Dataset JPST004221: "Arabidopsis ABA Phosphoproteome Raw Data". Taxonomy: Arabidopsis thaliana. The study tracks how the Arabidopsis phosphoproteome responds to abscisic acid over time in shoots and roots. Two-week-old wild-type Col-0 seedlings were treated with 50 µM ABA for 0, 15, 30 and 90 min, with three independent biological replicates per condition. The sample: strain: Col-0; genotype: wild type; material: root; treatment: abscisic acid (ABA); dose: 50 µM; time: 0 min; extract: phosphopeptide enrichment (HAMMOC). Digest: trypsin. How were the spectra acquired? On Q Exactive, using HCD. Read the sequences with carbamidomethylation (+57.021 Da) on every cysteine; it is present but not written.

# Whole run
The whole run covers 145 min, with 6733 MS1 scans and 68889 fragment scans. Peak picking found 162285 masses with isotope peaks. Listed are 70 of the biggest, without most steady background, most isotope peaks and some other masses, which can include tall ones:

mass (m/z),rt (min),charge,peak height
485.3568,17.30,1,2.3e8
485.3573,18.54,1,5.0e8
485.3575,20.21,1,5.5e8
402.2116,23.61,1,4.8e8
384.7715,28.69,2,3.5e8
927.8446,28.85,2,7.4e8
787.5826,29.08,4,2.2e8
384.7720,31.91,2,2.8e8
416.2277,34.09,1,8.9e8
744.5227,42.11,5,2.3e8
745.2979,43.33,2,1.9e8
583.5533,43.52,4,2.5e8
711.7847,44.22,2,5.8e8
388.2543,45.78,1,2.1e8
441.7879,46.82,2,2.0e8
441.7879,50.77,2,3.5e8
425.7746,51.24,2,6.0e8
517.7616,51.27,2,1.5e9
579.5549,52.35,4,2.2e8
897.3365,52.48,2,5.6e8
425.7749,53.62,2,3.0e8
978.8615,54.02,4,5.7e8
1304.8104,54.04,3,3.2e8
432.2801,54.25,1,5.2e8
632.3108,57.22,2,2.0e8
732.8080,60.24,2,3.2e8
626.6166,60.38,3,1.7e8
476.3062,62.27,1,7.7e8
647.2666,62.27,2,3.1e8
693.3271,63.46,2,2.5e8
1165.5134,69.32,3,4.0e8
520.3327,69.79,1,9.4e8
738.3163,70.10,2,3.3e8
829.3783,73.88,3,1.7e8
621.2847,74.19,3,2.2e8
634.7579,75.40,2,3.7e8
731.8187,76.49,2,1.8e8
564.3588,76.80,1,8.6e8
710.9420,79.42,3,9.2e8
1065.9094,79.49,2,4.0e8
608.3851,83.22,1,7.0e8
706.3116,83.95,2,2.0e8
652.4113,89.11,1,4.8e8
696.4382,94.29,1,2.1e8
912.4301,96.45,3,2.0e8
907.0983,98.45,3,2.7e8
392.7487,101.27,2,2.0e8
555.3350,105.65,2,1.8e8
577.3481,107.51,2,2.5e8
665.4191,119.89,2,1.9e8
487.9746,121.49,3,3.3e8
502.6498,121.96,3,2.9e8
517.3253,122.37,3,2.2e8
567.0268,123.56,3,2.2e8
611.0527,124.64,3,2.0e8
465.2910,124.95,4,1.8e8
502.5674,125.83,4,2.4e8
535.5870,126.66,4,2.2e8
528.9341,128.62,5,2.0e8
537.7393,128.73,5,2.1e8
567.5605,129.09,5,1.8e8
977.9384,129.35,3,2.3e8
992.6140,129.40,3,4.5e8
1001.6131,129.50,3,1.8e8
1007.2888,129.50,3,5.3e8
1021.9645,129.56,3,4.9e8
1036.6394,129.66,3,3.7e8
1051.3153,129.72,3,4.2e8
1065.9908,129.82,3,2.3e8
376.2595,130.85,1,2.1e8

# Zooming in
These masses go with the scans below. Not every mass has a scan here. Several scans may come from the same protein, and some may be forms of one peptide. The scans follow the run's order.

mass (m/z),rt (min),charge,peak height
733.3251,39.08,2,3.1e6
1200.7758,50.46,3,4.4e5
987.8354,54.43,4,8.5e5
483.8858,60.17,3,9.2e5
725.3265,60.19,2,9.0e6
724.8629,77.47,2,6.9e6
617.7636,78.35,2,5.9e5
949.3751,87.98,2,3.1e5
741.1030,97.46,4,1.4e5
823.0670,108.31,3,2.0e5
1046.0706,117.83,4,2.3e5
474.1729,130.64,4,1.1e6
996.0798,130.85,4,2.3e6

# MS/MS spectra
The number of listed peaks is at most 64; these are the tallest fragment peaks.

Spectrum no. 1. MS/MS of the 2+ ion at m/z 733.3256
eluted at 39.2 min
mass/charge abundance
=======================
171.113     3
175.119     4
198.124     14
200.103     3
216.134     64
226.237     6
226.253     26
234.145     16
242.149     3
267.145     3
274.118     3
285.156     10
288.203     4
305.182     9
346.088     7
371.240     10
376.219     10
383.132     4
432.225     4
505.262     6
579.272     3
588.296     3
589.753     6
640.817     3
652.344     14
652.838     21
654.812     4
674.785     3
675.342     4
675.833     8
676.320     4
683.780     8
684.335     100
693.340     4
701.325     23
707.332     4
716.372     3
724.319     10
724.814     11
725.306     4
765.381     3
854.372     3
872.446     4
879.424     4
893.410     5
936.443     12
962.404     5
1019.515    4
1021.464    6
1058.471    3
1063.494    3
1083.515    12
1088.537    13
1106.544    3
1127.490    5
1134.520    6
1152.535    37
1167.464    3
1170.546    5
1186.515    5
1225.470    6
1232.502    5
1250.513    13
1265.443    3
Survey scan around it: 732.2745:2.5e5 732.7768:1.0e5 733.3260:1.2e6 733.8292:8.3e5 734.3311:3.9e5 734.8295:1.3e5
Suggested sequence: SKS(ph)FGNLM(ox)EAASK
How sure: probable
Other candidates: S(ph)KSFGNLM(ox)EAASK, outside chance
Same sequence; the site is what is uncertain.
From: Protein OXIDATIVE STRESS 3 LIKE 6 (O3L6, Q945P6)
Ions assigned under the best match:
m/z 198.124: b2-18
m/z 216.134: b2
m/z 234.145: y2
m/z 285.156: b3-98
m/z 305.182: y3
m/z 376.219: y4
m/z 383.132: b3
m/z 432.225: b4-98
m/z 505.262: y5
m/z 588.296: y6-64
m/z 640.817: y12-98^2
m/z 684.335: p-98^2
m/z 701.325: p-64^2
m/z 716.372: b7-98
m/z 724.319: p-18^2
m/z 724.814: p-17^2
m/z 765.381: y7
m/z 872.446: y9-64
m/z 879.424: y8
m/z 936.443: y9
m/z 1019.515: y10-64
m/z 1063.494: b10-98
m/z 1083.515: y10
m/z 1134.520: b11-98
m/z 1152.535: y11-98
m/z 1186.515: y11-64
m/z 1232.502: b11
m/z 1250.513: y11

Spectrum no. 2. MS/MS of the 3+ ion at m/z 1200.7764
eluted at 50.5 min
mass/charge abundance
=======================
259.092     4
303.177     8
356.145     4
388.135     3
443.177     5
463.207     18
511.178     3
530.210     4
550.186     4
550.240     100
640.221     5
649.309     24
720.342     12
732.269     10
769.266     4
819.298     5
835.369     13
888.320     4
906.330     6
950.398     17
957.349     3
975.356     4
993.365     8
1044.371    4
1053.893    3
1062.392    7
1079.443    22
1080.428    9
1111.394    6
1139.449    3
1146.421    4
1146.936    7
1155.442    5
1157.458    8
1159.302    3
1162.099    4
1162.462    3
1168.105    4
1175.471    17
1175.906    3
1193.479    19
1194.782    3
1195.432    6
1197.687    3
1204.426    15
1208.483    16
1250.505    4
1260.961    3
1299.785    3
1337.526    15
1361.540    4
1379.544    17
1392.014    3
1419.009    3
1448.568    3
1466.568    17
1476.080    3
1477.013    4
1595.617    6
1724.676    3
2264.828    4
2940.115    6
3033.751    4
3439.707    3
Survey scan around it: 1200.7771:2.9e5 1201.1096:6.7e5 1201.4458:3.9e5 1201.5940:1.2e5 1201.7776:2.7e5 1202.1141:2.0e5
Suggested sequence: SPEESSDSSSSIGESS(ph)ENEEEEEEDDAVSCQR
How sure: favoured
Other candidates: SPEESSDSSSSIGES(ph)SENEEEEEEDDAVSCQR, outside chance
Same sequence; the site is what is uncertain.
From: Protein OXIDATIVE STRESS 3 LIKE 6 (O3L6, Q945P6)
Ions assigned under the best match:
m/z 259.092: internal EE
m/z 303.177: y2
m/z 356.145: internal PEE
m/z 388.135: internal EEE
m/z 443.177: b4
m/z 463.207: y3
m/z 530.210: b5
m/z 550.240: y4
m/z 649.309: y5
m/z 720.342: y6
m/z 732.269: b7
m/z 819.298: b8
m/z 835.369: y7
m/z 888.320: b9-18
m/z 906.330: b9
m/z 950.398: y8
m/z 975.356: b10-18
m/z 993.365: b10
m/z 1062.392: b11-18
m/z 1079.443: y9
m/z 1111.394: y18^2
m/z 1155.442: y20-98^2
m/z 1168.105: p-98^3
m/z 1175.471: b12-18
m/z 1175.906: y19^2
m/z 1193.479: b12
m/z 1194.782: p-18^3
m/z 1204.426: y20^2
m/z 1208.483: y10
m/z 1250.505: b13
m/z 1260.961: y21^2
m/z 1337.526: y11
m/z 1361.540: b14-18
m/z 1379.544: b14
m/z 1448.568: b15-18
m/z 1466.568: b15
m/z 1595.617: y13

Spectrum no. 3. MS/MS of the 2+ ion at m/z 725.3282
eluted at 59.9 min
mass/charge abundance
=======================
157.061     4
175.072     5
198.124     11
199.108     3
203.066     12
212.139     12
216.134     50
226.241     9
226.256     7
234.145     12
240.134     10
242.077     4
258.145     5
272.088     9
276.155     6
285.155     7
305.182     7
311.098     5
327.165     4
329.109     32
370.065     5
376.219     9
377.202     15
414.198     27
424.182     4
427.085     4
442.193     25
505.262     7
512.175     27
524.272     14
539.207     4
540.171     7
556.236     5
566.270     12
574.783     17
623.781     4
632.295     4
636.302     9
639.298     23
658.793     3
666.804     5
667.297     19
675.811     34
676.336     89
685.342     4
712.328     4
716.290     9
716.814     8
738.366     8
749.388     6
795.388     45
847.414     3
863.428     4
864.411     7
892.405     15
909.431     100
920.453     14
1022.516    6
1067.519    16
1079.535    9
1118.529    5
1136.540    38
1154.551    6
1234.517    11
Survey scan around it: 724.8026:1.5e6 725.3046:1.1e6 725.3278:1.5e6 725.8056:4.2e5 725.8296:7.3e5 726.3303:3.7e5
Compared with scan 1, this peptide measures about 15.99 Da lighter. Recurring here: scan 1's b2, y2, y3, y4 and y5. Moved by the same mass: scan 1's y7 to 749.388, y8 to 863.428, y9 to 920.453, y10 to 1067.519, y11 to 1234.517.
Suggested sequence: SKS(ph)FGNLMEAASK
How sure: probable
Other candidates: S(ph)KSFGNLMEAASK, outside chance
Same sequence; the site is what is uncertain.
From: Protein OXIDATIVE STRESS 3 LIKE 6 (O3L6, Q945P6)
Ions assigned under the best match:
m/z 198.124: b2-18
m/z 199.108: b2-17
m/z 216.134: b2
m/z 234.145: y2
m/z 285.155: b3-98
m/z 305.182: y3
m/z 376.219: y4
m/z 505.262: y5
m/z 636.302: y6
m/z 676.336: p-98^2
m/z 716.814: p-17^2
m/z 749.388: y7
m/z 847.414: b8-98
m/z 863.428: y8
m/z 920.453: y9
m/z 1067.519: y10
m/z 1118.529: b11-98
m/z 1136.540: y11-98
m/z 1234.517: y11

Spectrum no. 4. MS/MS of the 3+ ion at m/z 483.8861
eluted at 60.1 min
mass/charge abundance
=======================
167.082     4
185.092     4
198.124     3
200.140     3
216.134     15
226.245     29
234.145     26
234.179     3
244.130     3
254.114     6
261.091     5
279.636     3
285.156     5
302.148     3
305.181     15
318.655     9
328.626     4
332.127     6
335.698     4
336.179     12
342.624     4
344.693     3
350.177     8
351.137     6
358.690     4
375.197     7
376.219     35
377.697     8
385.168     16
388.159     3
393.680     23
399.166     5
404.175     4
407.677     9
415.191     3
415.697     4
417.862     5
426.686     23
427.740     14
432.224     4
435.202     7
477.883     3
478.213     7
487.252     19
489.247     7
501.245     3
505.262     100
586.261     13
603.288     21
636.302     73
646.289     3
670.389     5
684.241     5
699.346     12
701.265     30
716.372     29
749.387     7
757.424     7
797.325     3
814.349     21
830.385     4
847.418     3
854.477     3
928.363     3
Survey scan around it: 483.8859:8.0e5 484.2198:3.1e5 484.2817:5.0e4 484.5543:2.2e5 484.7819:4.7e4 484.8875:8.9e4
The same neutral mass as scan 3, at another charge and at about the same time. A modification may sit on another residue here, which would move the fragments between the two sites. The peaks in common include scan 3's y2, y3, y4, y5, y6 and y7.
Suggested sequence: S(ph)KSFGNLMEAASK
How sure: uncertain
Other candidates: SKS(ph)FGNLMEAASK, uncertain
Same sequence; the site is what is uncertain.
From: Protein OXIDATIVE STRESS 3 LIKE 6 (O3L6, Q945P6)
Ions assigned under the best match:
m/z 198.124: b2-98
m/z 216.134: y2-18
m/z 234.145: y2
m/z 244.130: y5-18^2
m/z 261.091: internal ME
m/z 285.156: b3-98
m/z 302.148: b6-98^2
m/z 305.181: y3
m/z 318.655: y6^2
m/z 332.127: internal MEA
m/z 342.624: b6-17^2
m/z 351.137: b6^2
m/z 358.690: b7-98^2
m/z 375.197: y7^2
m/z 376.219: y4
m/z 399.166: b7-17^2
m/z 407.677: b7^2
m/z 432.224: internal FGNL
m/z 477.883: p-18^3
m/z 478.213: p-17^3
m/z 487.252: y5-18
m/z 489.247: b5-98
m/z 505.262: y5
m/z 603.288: b6-98
m/z 636.302: y6
m/z 684.241: b6-17
m/z 701.265: b6
m/z 716.372: b7-98
m/z 749.387: y7
m/z 797.325: b7-17
m/z 814.349: b7
m/z 847.418: b8-98
m/z 928.363: b8-17

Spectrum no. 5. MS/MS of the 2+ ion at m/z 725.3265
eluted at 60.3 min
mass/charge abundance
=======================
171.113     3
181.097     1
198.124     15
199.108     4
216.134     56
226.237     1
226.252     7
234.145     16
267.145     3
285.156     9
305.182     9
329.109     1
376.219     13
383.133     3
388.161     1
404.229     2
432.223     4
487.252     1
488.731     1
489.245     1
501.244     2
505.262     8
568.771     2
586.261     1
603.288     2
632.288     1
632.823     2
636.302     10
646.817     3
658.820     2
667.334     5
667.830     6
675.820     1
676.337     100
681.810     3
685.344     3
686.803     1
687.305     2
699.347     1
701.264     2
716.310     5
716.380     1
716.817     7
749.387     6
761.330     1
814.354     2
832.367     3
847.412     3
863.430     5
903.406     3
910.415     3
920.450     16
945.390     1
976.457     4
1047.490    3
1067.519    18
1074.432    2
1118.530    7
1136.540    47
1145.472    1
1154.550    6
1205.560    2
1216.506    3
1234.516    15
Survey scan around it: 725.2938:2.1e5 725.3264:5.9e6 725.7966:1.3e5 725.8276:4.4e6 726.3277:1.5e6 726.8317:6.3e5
The same precursor as scan 3 and at about the same time. Recurring here: that scan's y4, y5, y6, y7, y8, y9, y10 and y11.
Suggested sequence: SKS(ph)FGNLMEAASK
How sure: secure
From: Protein OXIDATIVE STRESS 3 LIKE 6 (O3L6, Q945P6)
Ions assigned:
m/z 198.124: b2-18
m/z 199.108: b2-17
m/z 216.134: b2
m/z 234.145: y2
m/z 285.156: b3-98
m/z 305.182: y3
m/z 376.219: y4
m/z 383.133: b3
m/z 432.223: internal FGNL
m/z 487.252: y5-18
m/z 488.731: b9-98^2
m/z 489.245: b5-98
m/z 505.262: y5
m/z 568.771: y11-98^2
m/z 603.288: b6-98
m/z 632.823: y12-98^2
m/z 636.302: y6
m/z 676.337: p-98^2
m/z 681.810: y12^2
m/z 701.264: b6
m/z 716.817: p-17^2
m/z 749.387: y7
m/z 814.354: b7
m/z 847.412: b8-98
m/z 863.430: y8
m/z 920.450: y9
m/z 945.390: b8
m/z 976.457: b9-98
m/z 1047.490: b10-98
m/z 1067.519: y10
m/z 1074.432: b9
m/z 1118.530: b11-98
m/z 1136.540: y11-98
m/z 1145.472: b10
m/z 1205.560: b12-98
m/z 1216.506: b11
m/z 1234.516: y11

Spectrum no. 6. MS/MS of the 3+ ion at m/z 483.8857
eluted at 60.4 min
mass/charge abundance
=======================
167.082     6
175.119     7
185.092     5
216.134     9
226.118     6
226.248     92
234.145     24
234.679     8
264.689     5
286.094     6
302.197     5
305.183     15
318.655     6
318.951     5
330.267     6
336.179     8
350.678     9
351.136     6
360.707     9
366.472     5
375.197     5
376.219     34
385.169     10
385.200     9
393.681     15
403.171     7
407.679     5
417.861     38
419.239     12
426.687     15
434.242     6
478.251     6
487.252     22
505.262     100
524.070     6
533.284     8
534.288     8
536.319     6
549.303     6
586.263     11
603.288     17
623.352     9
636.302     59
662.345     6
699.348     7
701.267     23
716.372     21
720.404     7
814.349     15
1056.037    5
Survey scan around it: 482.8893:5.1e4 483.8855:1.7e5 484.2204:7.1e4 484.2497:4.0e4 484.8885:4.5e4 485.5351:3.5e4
The same neutral mass as scan 5, at another charge and at about the same time. Recurring here: that scan's b2, b6, b7, y2, y3, y4, y5 and y6.
Suggested sequence: SKS(ph)FGNLMEAASK
How sure: favoured
Other candidates: S(ph)KSFGNLMEAASK, outside chance
Same sequence; the site is what is uncertain.
From: Protein OXIDATIVE STRESS 3 LIKE 6 (O3L6, Q945P6)
Ions assigned under the best match:
m/z 216.134: b2
m/z 234.145: y2
m/z 305.183: y3
m/z 318.655: y6^2
m/z 351.136: b6^2
m/z 375.197: y7^2
m/z 376.219: y4
m/z 407.679: b7^2
m/z 487.252: y5-18
m/z 505.262: y5
m/z 603.288: b6-98
m/z 636.302: y6
m/z 701.267: b6
m/z 716.372: b7-98
m/z 814.349: b7

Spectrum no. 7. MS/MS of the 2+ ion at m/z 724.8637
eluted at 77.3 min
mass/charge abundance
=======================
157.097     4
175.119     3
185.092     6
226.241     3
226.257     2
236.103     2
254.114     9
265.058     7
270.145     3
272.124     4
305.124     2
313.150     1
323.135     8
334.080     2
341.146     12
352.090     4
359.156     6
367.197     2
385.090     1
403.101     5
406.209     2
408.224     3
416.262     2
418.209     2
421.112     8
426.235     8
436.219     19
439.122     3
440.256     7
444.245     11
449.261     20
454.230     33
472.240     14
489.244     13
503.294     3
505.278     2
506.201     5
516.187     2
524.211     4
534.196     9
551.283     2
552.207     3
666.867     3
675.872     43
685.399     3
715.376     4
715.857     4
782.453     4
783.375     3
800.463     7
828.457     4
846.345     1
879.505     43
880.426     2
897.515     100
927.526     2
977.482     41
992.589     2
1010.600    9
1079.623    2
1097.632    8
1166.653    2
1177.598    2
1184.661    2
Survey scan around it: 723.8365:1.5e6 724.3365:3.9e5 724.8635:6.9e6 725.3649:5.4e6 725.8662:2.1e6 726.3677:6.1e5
Suggested sequence: S(ph)PSSLPPSLSLQR
How sure: probable
From: hypothetical protein (At3g58600, A0A384KZ18)
Ions assigned:
m/z 157.097: internal PS-28
m/z 175.119: y1
m/z 185.092: internal PS
m/z 254.114: b3-98
m/z 265.058: b2
m/z 272.124: internal PSS
m/z 334.080: b3-18
m/z 341.146: b4-98
m/z 352.090: b3
m/z 416.262: y3
m/z 421.112: b4-18
m/z 439.122: b4
m/z 440.256: y8-18^2
m/z 449.261: y8^2
m/z 454.230: b5-98
m/z 503.294: y4
m/z 524.211: a5
m/z 534.196: b5-18
m/z 551.283: b6-98
m/z 552.207: b5
m/z 675.872: p-98^2
m/z 685.399: y6-18
m/z 715.857: p-18^2
m/z 782.453: y7-18
m/z 800.463: y7
m/z 879.505: y8-18
m/z 897.515: y8
m/z 992.589: y9-18
m/z 1010.600: y9
m/z 1079.623: y10-18
m/z 1097.632: y10
m/z 1166.653: y11-18
m/z 1184.661: y11

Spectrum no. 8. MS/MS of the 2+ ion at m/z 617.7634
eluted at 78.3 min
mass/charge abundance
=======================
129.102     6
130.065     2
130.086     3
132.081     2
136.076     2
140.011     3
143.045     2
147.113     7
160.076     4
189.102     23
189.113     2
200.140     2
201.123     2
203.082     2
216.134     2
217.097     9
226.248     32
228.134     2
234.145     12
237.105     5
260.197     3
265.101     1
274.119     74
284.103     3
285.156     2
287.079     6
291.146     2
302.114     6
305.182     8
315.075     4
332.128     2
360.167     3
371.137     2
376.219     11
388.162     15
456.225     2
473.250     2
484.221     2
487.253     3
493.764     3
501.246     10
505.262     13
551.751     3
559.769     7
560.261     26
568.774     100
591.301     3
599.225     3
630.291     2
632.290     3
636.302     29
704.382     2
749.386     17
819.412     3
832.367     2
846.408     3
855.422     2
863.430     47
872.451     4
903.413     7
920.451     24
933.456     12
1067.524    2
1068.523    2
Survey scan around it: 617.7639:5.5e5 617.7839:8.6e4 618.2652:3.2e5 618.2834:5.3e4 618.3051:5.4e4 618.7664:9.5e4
Relative to scan 5, this peptide measures about 215.13 Da lighter. Shared peaks include scan 5's y3, y4, y5, y6, y7, y8, y9 and y10. Shifted by that mass: that scan's b7 to 599.225 (b5 here).
Suggested sequence: S(ph)FGNLMEAASK
How sure: secure
From: Protein OXIDATIVE STRESS 3 LIKE 6 (O3L6, Q945P6)
Ions assigned:
m/z 129.102: y1-18
m/z 130.086: y1-17
m/z 140.011: a1
m/z 147.113: y1
m/z 200.140: internal NL-28
m/z 216.134: y2-18
m/z 217.097: b2-98
m/z 228.134: internal NL
m/z 234.145: y2
m/z 274.119: b3-98
m/z 285.156: internal GNL
m/z 287.079: a2
m/z 305.182: y3
m/z 315.075: b2
m/z 332.128: internal MEA
m/z 376.219: y4
m/z 388.162: b4-98
m/z 487.253: y5-18
m/z 501.246: b5-98
m/z 505.262: y5
m/z 568.774: p-98^2
m/z 599.225: b5
m/z 632.290: b6-98
m/z 636.302: y6
m/z 749.386: y7
m/z 832.367: b8-98
m/z 846.408: y8-17
m/z 863.430: y8
m/z 920.451: y9
m/z 1067.524: y10
m/z 1068.523: y10 13C

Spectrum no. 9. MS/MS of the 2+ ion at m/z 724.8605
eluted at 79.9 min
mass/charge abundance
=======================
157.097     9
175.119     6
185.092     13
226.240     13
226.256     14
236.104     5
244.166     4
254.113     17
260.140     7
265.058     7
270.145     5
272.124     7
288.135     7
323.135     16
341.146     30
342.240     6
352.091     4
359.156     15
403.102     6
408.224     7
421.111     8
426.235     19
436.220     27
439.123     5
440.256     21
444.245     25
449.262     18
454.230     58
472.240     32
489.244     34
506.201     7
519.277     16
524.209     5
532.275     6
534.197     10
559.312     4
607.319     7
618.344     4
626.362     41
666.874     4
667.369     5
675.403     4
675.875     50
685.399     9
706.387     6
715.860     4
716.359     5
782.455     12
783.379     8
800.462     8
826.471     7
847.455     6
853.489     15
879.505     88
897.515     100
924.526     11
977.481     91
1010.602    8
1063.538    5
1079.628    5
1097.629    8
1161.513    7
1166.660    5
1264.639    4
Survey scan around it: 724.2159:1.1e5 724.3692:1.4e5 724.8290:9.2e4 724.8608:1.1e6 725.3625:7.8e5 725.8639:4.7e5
Suggested sequence: SPSSLPPSLS(ph)LQR
How sure: uncertain
Other candidates: SPSSLPPS(ph)LSLQR, outside chance
Same sequence; the site is what is uncertain.
From: hypothetical protein (At3g58600, A0A384KZ18)
Ions assigned under the best match:
m/z 157.097: a2
m/z 175.119: y1
m/z 185.092: b2
m/z 254.113: b3-18
m/z 272.124: b3
m/z 341.146: b4-18
m/z 359.156: b4
m/z 440.256: y8-98^2
m/z 444.245: a5
m/z 454.230: b5-18
m/z 472.240: b5
m/z 489.244: y8^2
m/z 675.875: p-98^2
m/z 685.399: y6-98
m/z 715.860: p-18^2
m/z 716.359: p-18^2 13C
m/z 782.455: y7-98
m/z 783.379: y6
m/z 879.505: y8-98
m/z 977.481: y8
m/z 1079.628: y10-98
m/z 1166.660: y11-98
m/z 1264.639: y11

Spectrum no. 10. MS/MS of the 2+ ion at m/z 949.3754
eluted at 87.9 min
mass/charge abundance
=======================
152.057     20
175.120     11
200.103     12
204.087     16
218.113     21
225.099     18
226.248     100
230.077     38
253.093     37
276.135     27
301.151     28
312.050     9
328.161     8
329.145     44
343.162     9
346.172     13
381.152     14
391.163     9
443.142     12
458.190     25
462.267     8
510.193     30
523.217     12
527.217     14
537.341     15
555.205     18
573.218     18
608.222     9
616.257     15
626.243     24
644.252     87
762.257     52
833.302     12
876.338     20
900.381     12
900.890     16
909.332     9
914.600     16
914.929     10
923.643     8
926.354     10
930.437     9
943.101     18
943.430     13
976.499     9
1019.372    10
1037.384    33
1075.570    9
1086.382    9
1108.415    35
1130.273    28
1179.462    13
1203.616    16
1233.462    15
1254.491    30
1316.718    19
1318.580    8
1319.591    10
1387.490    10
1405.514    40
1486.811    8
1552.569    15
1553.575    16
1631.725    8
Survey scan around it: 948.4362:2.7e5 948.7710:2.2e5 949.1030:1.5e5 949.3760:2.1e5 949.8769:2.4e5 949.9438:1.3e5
Suggested sequence: DGGVEDAPDDDFGDFQAAG
How sure: secure
From: hypothetical protein (At3g58600, A0A384KZ18)
Ions assigned:
m/z 200.103: y3-18
m/z 218.113: y3
m/z 230.077: b3
m/z 301.151: a4
m/z 328.161: y4-18
m/z 329.145: b4
m/z 343.162: internal GGVE
m/z 346.172: y4
m/z 391.163: internal DFQ
m/z 443.142: internal PDDD
m/z 458.190: b5
m/z 555.205: b6-18
m/z 573.218: b6
m/z 616.257: a7
m/z 626.243: b7-18
m/z 644.252: b7
m/z 1086.382: b11
m/z 1233.462: b12
m/z 1254.491: y12
m/z 1387.490: b14-18
m/z 1405.514: b14
m/z 1552.569: b15
m/z 1553.575: b15 13C

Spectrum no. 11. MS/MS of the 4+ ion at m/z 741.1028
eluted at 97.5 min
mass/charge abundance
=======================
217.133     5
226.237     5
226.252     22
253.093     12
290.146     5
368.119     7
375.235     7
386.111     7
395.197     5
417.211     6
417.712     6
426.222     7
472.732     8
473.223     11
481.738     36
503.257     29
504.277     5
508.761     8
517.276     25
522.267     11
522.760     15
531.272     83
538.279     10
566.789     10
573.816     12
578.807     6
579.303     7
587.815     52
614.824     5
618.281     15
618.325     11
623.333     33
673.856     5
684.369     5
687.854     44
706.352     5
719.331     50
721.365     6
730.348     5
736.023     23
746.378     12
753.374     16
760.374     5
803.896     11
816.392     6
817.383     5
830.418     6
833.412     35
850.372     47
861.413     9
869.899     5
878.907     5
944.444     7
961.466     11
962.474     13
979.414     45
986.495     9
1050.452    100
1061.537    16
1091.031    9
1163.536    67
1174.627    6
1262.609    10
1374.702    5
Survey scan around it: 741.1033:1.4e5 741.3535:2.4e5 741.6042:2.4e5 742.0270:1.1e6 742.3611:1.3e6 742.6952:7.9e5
Suggested sequence: unassigned
Several fragments fit a peptide of similar m/z: DHDKPIQQVIAEMTDGGVDR/3 at m/z 742.03, with b2 253.093, y2 290.146, b3 368.119, y5 503.257, y6 618.281, b6 706.352, y7 719.331, y8 850.372, b8 962.474, y9 979.414, y10 1050.452, b9 1061.537, y11 1163.536, b10 1174.627, y12 1262.609, b12 1374.702

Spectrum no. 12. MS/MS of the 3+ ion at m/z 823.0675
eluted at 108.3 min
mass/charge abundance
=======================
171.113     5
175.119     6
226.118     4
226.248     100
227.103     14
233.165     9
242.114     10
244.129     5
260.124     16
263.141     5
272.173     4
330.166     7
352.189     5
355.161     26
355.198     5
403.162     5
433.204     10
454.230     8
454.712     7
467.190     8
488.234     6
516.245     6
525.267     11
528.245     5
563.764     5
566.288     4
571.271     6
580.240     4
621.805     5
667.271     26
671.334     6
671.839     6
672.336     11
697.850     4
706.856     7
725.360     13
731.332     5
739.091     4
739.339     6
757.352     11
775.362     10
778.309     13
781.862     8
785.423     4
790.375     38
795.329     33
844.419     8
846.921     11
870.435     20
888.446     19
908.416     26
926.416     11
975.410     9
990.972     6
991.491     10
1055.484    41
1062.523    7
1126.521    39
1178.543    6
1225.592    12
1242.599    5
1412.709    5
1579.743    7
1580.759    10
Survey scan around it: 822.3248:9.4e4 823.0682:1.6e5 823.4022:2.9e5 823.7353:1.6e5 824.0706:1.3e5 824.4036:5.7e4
Suggested sequence: SATLDTWLPEQVAFIQSM(ox)GNDK
How sure: secure
From: ADP-ribosylation factor GTPase-activating protein AGD5 (AGD5, Q9FL69)
Ions assigned:
m/z 171.113: internal VA
m/z 227.103: internal PE
m/z 242.114: b3-18
m/z 244.129: y2-18
m/z 260.124: b3
m/z 330.166: internal TLD
m/z 355.161: internal PEQ
m/z 355.198: b4-18
m/z 403.162: internal DTW
m/z 433.204: y4
m/z 454.230: internal PEQV
m/z 454.712: y8^2
m/z 488.234: b5
m/z 516.245: y5-64
m/z 525.267: internal PEQVA
m/z 528.245: y9^2
m/z 563.764: y10^2
m/z 571.271: b6-18
m/z 580.240: y5
m/z 667.271: y6
m/z 672.336: internal PEQVAF
m/z 731.332: y7-64
m/z 757.352: b7-18
m/z 775.362: b7
m/z 778.309: y7-17
m/z 781.862: y14-17^2
m/z 790.375: y14^2
m/z 795.329: y7
m/z 844.419: y8-64
m/z 846.921: y15^2
m/z 870.435: b8-18
m/z 888.446: b8
m/z 908.416: y8
m/z 991.491: y9-64
m/z 1055.484: y9
m/z 1062.523: y10-64
m/z 1126.521: y10
m/z 1225.592: y11
m/z 1242.599: b11
m/z 1412.709: b13
m/z 1579.743: y14
m/z 1580.759: y14 13C

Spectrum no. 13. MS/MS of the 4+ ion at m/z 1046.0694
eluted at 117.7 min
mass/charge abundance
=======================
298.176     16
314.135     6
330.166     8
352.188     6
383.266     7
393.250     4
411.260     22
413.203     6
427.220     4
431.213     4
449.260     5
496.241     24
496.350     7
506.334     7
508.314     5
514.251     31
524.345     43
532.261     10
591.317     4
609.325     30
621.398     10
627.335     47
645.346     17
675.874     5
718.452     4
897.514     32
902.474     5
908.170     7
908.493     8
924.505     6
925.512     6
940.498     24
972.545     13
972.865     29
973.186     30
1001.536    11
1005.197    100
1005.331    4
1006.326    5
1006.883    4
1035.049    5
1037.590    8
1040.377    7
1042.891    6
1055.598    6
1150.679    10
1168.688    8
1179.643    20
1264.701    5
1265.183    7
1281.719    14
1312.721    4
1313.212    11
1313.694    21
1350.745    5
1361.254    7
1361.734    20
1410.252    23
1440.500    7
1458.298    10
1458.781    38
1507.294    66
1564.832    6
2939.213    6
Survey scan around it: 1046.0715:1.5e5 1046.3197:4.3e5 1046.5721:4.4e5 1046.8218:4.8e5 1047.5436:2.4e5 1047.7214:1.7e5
Suggested sequence: SIETTIPSIILPPPPPGPLSPVTTAQKS(ph)PSSLPPSLSLQR
How sure: favoured
Other candidates: SIETTIPSIILPPPPPGPLS(ph)PVTTAQKSPSSLPPSLSLQR, outside chance
Same sequence; the site is what is uncertain.
From: hypothetical protein (At3g58600, A0A384KZ18)
Ions assigned under the best match:
m/z 298.176: internal IPS
m/z 330.166: b3
m/z 411.260: internal IPSI
m/z 413.203: b4-18
m/z 431.213: b4
m/z 449.260: y8^2
m/z 514.251: b5-18
m/z 524.345: internal PSIIL
m/z 532.261: b5
m/z 621.398: internal PSIILP
m/z 627.335: b6-18
m/z 645.346: b6
m/z 675.874: y13-98^2
m/z 897.514: y8
m/z 924.505: b9-18
m/z 925.512: b9-18 13C
m/z 940.498: y27^3
m/z 1005.197: y29^3
m/z 1037.590: b10-18
m/z 1042.891: y30^3
m/z 1055.598: b10
m/z 1150.679: b11-18
m/z 1168.688: b11
m/z 1179.643: y34^3
m/z 1264.701: y12-17
m/z 1281.719: y12
m/z 1312.721: y26-98^2
m/z 1313.212: y26-98^2 13C
m/z 1350.745: y13-98
m/z 1361.254: y27-98^2
m/z 1361.734: y26^2
m/z 1410.252: y27^2
m/z 1458.298: y29-98^2
m/z 1458.781: y28^2
m/z 1507.294: y29^2

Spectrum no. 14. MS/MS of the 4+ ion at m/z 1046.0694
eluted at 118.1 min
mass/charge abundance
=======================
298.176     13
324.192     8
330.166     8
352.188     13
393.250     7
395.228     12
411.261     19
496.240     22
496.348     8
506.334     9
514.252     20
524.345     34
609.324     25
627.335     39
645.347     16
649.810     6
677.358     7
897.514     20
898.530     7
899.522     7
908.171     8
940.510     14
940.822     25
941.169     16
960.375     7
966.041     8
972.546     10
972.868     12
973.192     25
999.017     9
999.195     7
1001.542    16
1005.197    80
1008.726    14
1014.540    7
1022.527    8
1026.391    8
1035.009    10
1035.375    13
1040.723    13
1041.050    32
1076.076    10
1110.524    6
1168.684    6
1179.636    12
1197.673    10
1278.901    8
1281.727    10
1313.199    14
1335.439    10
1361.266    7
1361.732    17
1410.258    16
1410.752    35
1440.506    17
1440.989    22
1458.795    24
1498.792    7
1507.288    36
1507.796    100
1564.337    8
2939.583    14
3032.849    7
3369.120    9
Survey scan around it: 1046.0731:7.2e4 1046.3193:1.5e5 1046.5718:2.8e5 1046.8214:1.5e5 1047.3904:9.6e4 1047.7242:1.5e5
Suggested sequence: SIETTIPSIILPPPPPGPLSPVTTAQKS(ph)PSSLPPSLSLQR
How sure: uncertain
From: hypothetical protein (At3g58600, A0A384KZ18), if the peptide is right
Ions assigned:
m/z 298.176: internal IPS
m/z 330.166: b3
m/z 395.228: internal PLSP
m/z 411.261: internal IPSI
m/z 514.252: b5-18
m/z 524.345: internal PSIIL
m/z 627.335: b6-18
m/z 645.347: b6
m/z 897.514: y8
m/z 940.510: y27^3
m/z 1005.197: y29^3
m/z 1168.684: b11
m/z 1179.636: y34^3
m/z 1281.727: y12
m/z 1313.199: y25^2
m/z 1361.266: y27-98^2
m/z 1361.732: y26^2
m/z 1410.258: y27^2
m/z 1410.752: y27^2 13C
m/z 1498.792: y29-17^2
m/z 1507.288: y29^2
m/z 1507.796: y29^2 13C

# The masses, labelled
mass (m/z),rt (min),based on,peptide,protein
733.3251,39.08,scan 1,SKS(ph)FGNLM(ox)EAASK (site uncertain),O3L6
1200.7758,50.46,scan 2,SPEESSDSSSSIGESS(ph)ENEEEEEEDDAVSCQR (site uncertain),O3L6
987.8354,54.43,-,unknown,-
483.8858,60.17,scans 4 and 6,SKS(ph)FGNLMEAASK (site uncertain),O3L6
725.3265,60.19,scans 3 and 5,SKS(ph)FGNLMEAASK,O3L6
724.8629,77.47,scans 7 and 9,S(ph)PSSLPPSLSLQR,hypothetical protein (A0A384KZ18)
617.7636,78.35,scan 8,S(ph)FGNLMEAASK,O3L6
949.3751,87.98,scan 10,DGGVEDAPDDDFGDFQAAG,hypothetical protein (A0A384KZ18)
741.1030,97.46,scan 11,unknown,-
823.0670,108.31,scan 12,SATLDTWLPEQVAFIQSM(ox)GNDK,AGD5
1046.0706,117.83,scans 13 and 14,SIETTIPSIILPPPPPGPLSPVTTAQKS(ph)PSSLPPSLSLQR (site uncertain),hypothetical protein (A0A384KZ18)
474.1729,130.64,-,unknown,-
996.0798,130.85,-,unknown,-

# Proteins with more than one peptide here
- Scans 1, 2, 3, 4, 5, 6 and 8: 3 peptides of Protein OXIDATIVE STRESS 3 LIKE 6 (O3L6, Q945P6). These scans cover residues 60-91 and 119-131 of its 245 residues.
- Scans 7, 9, 10 and 13: 3 peptides of hypothetical protein (At3g58600, A0A384KZ18). These scans cover residues 219-258 and 284-302 of its 302 residues. Scan 14 may belong here too.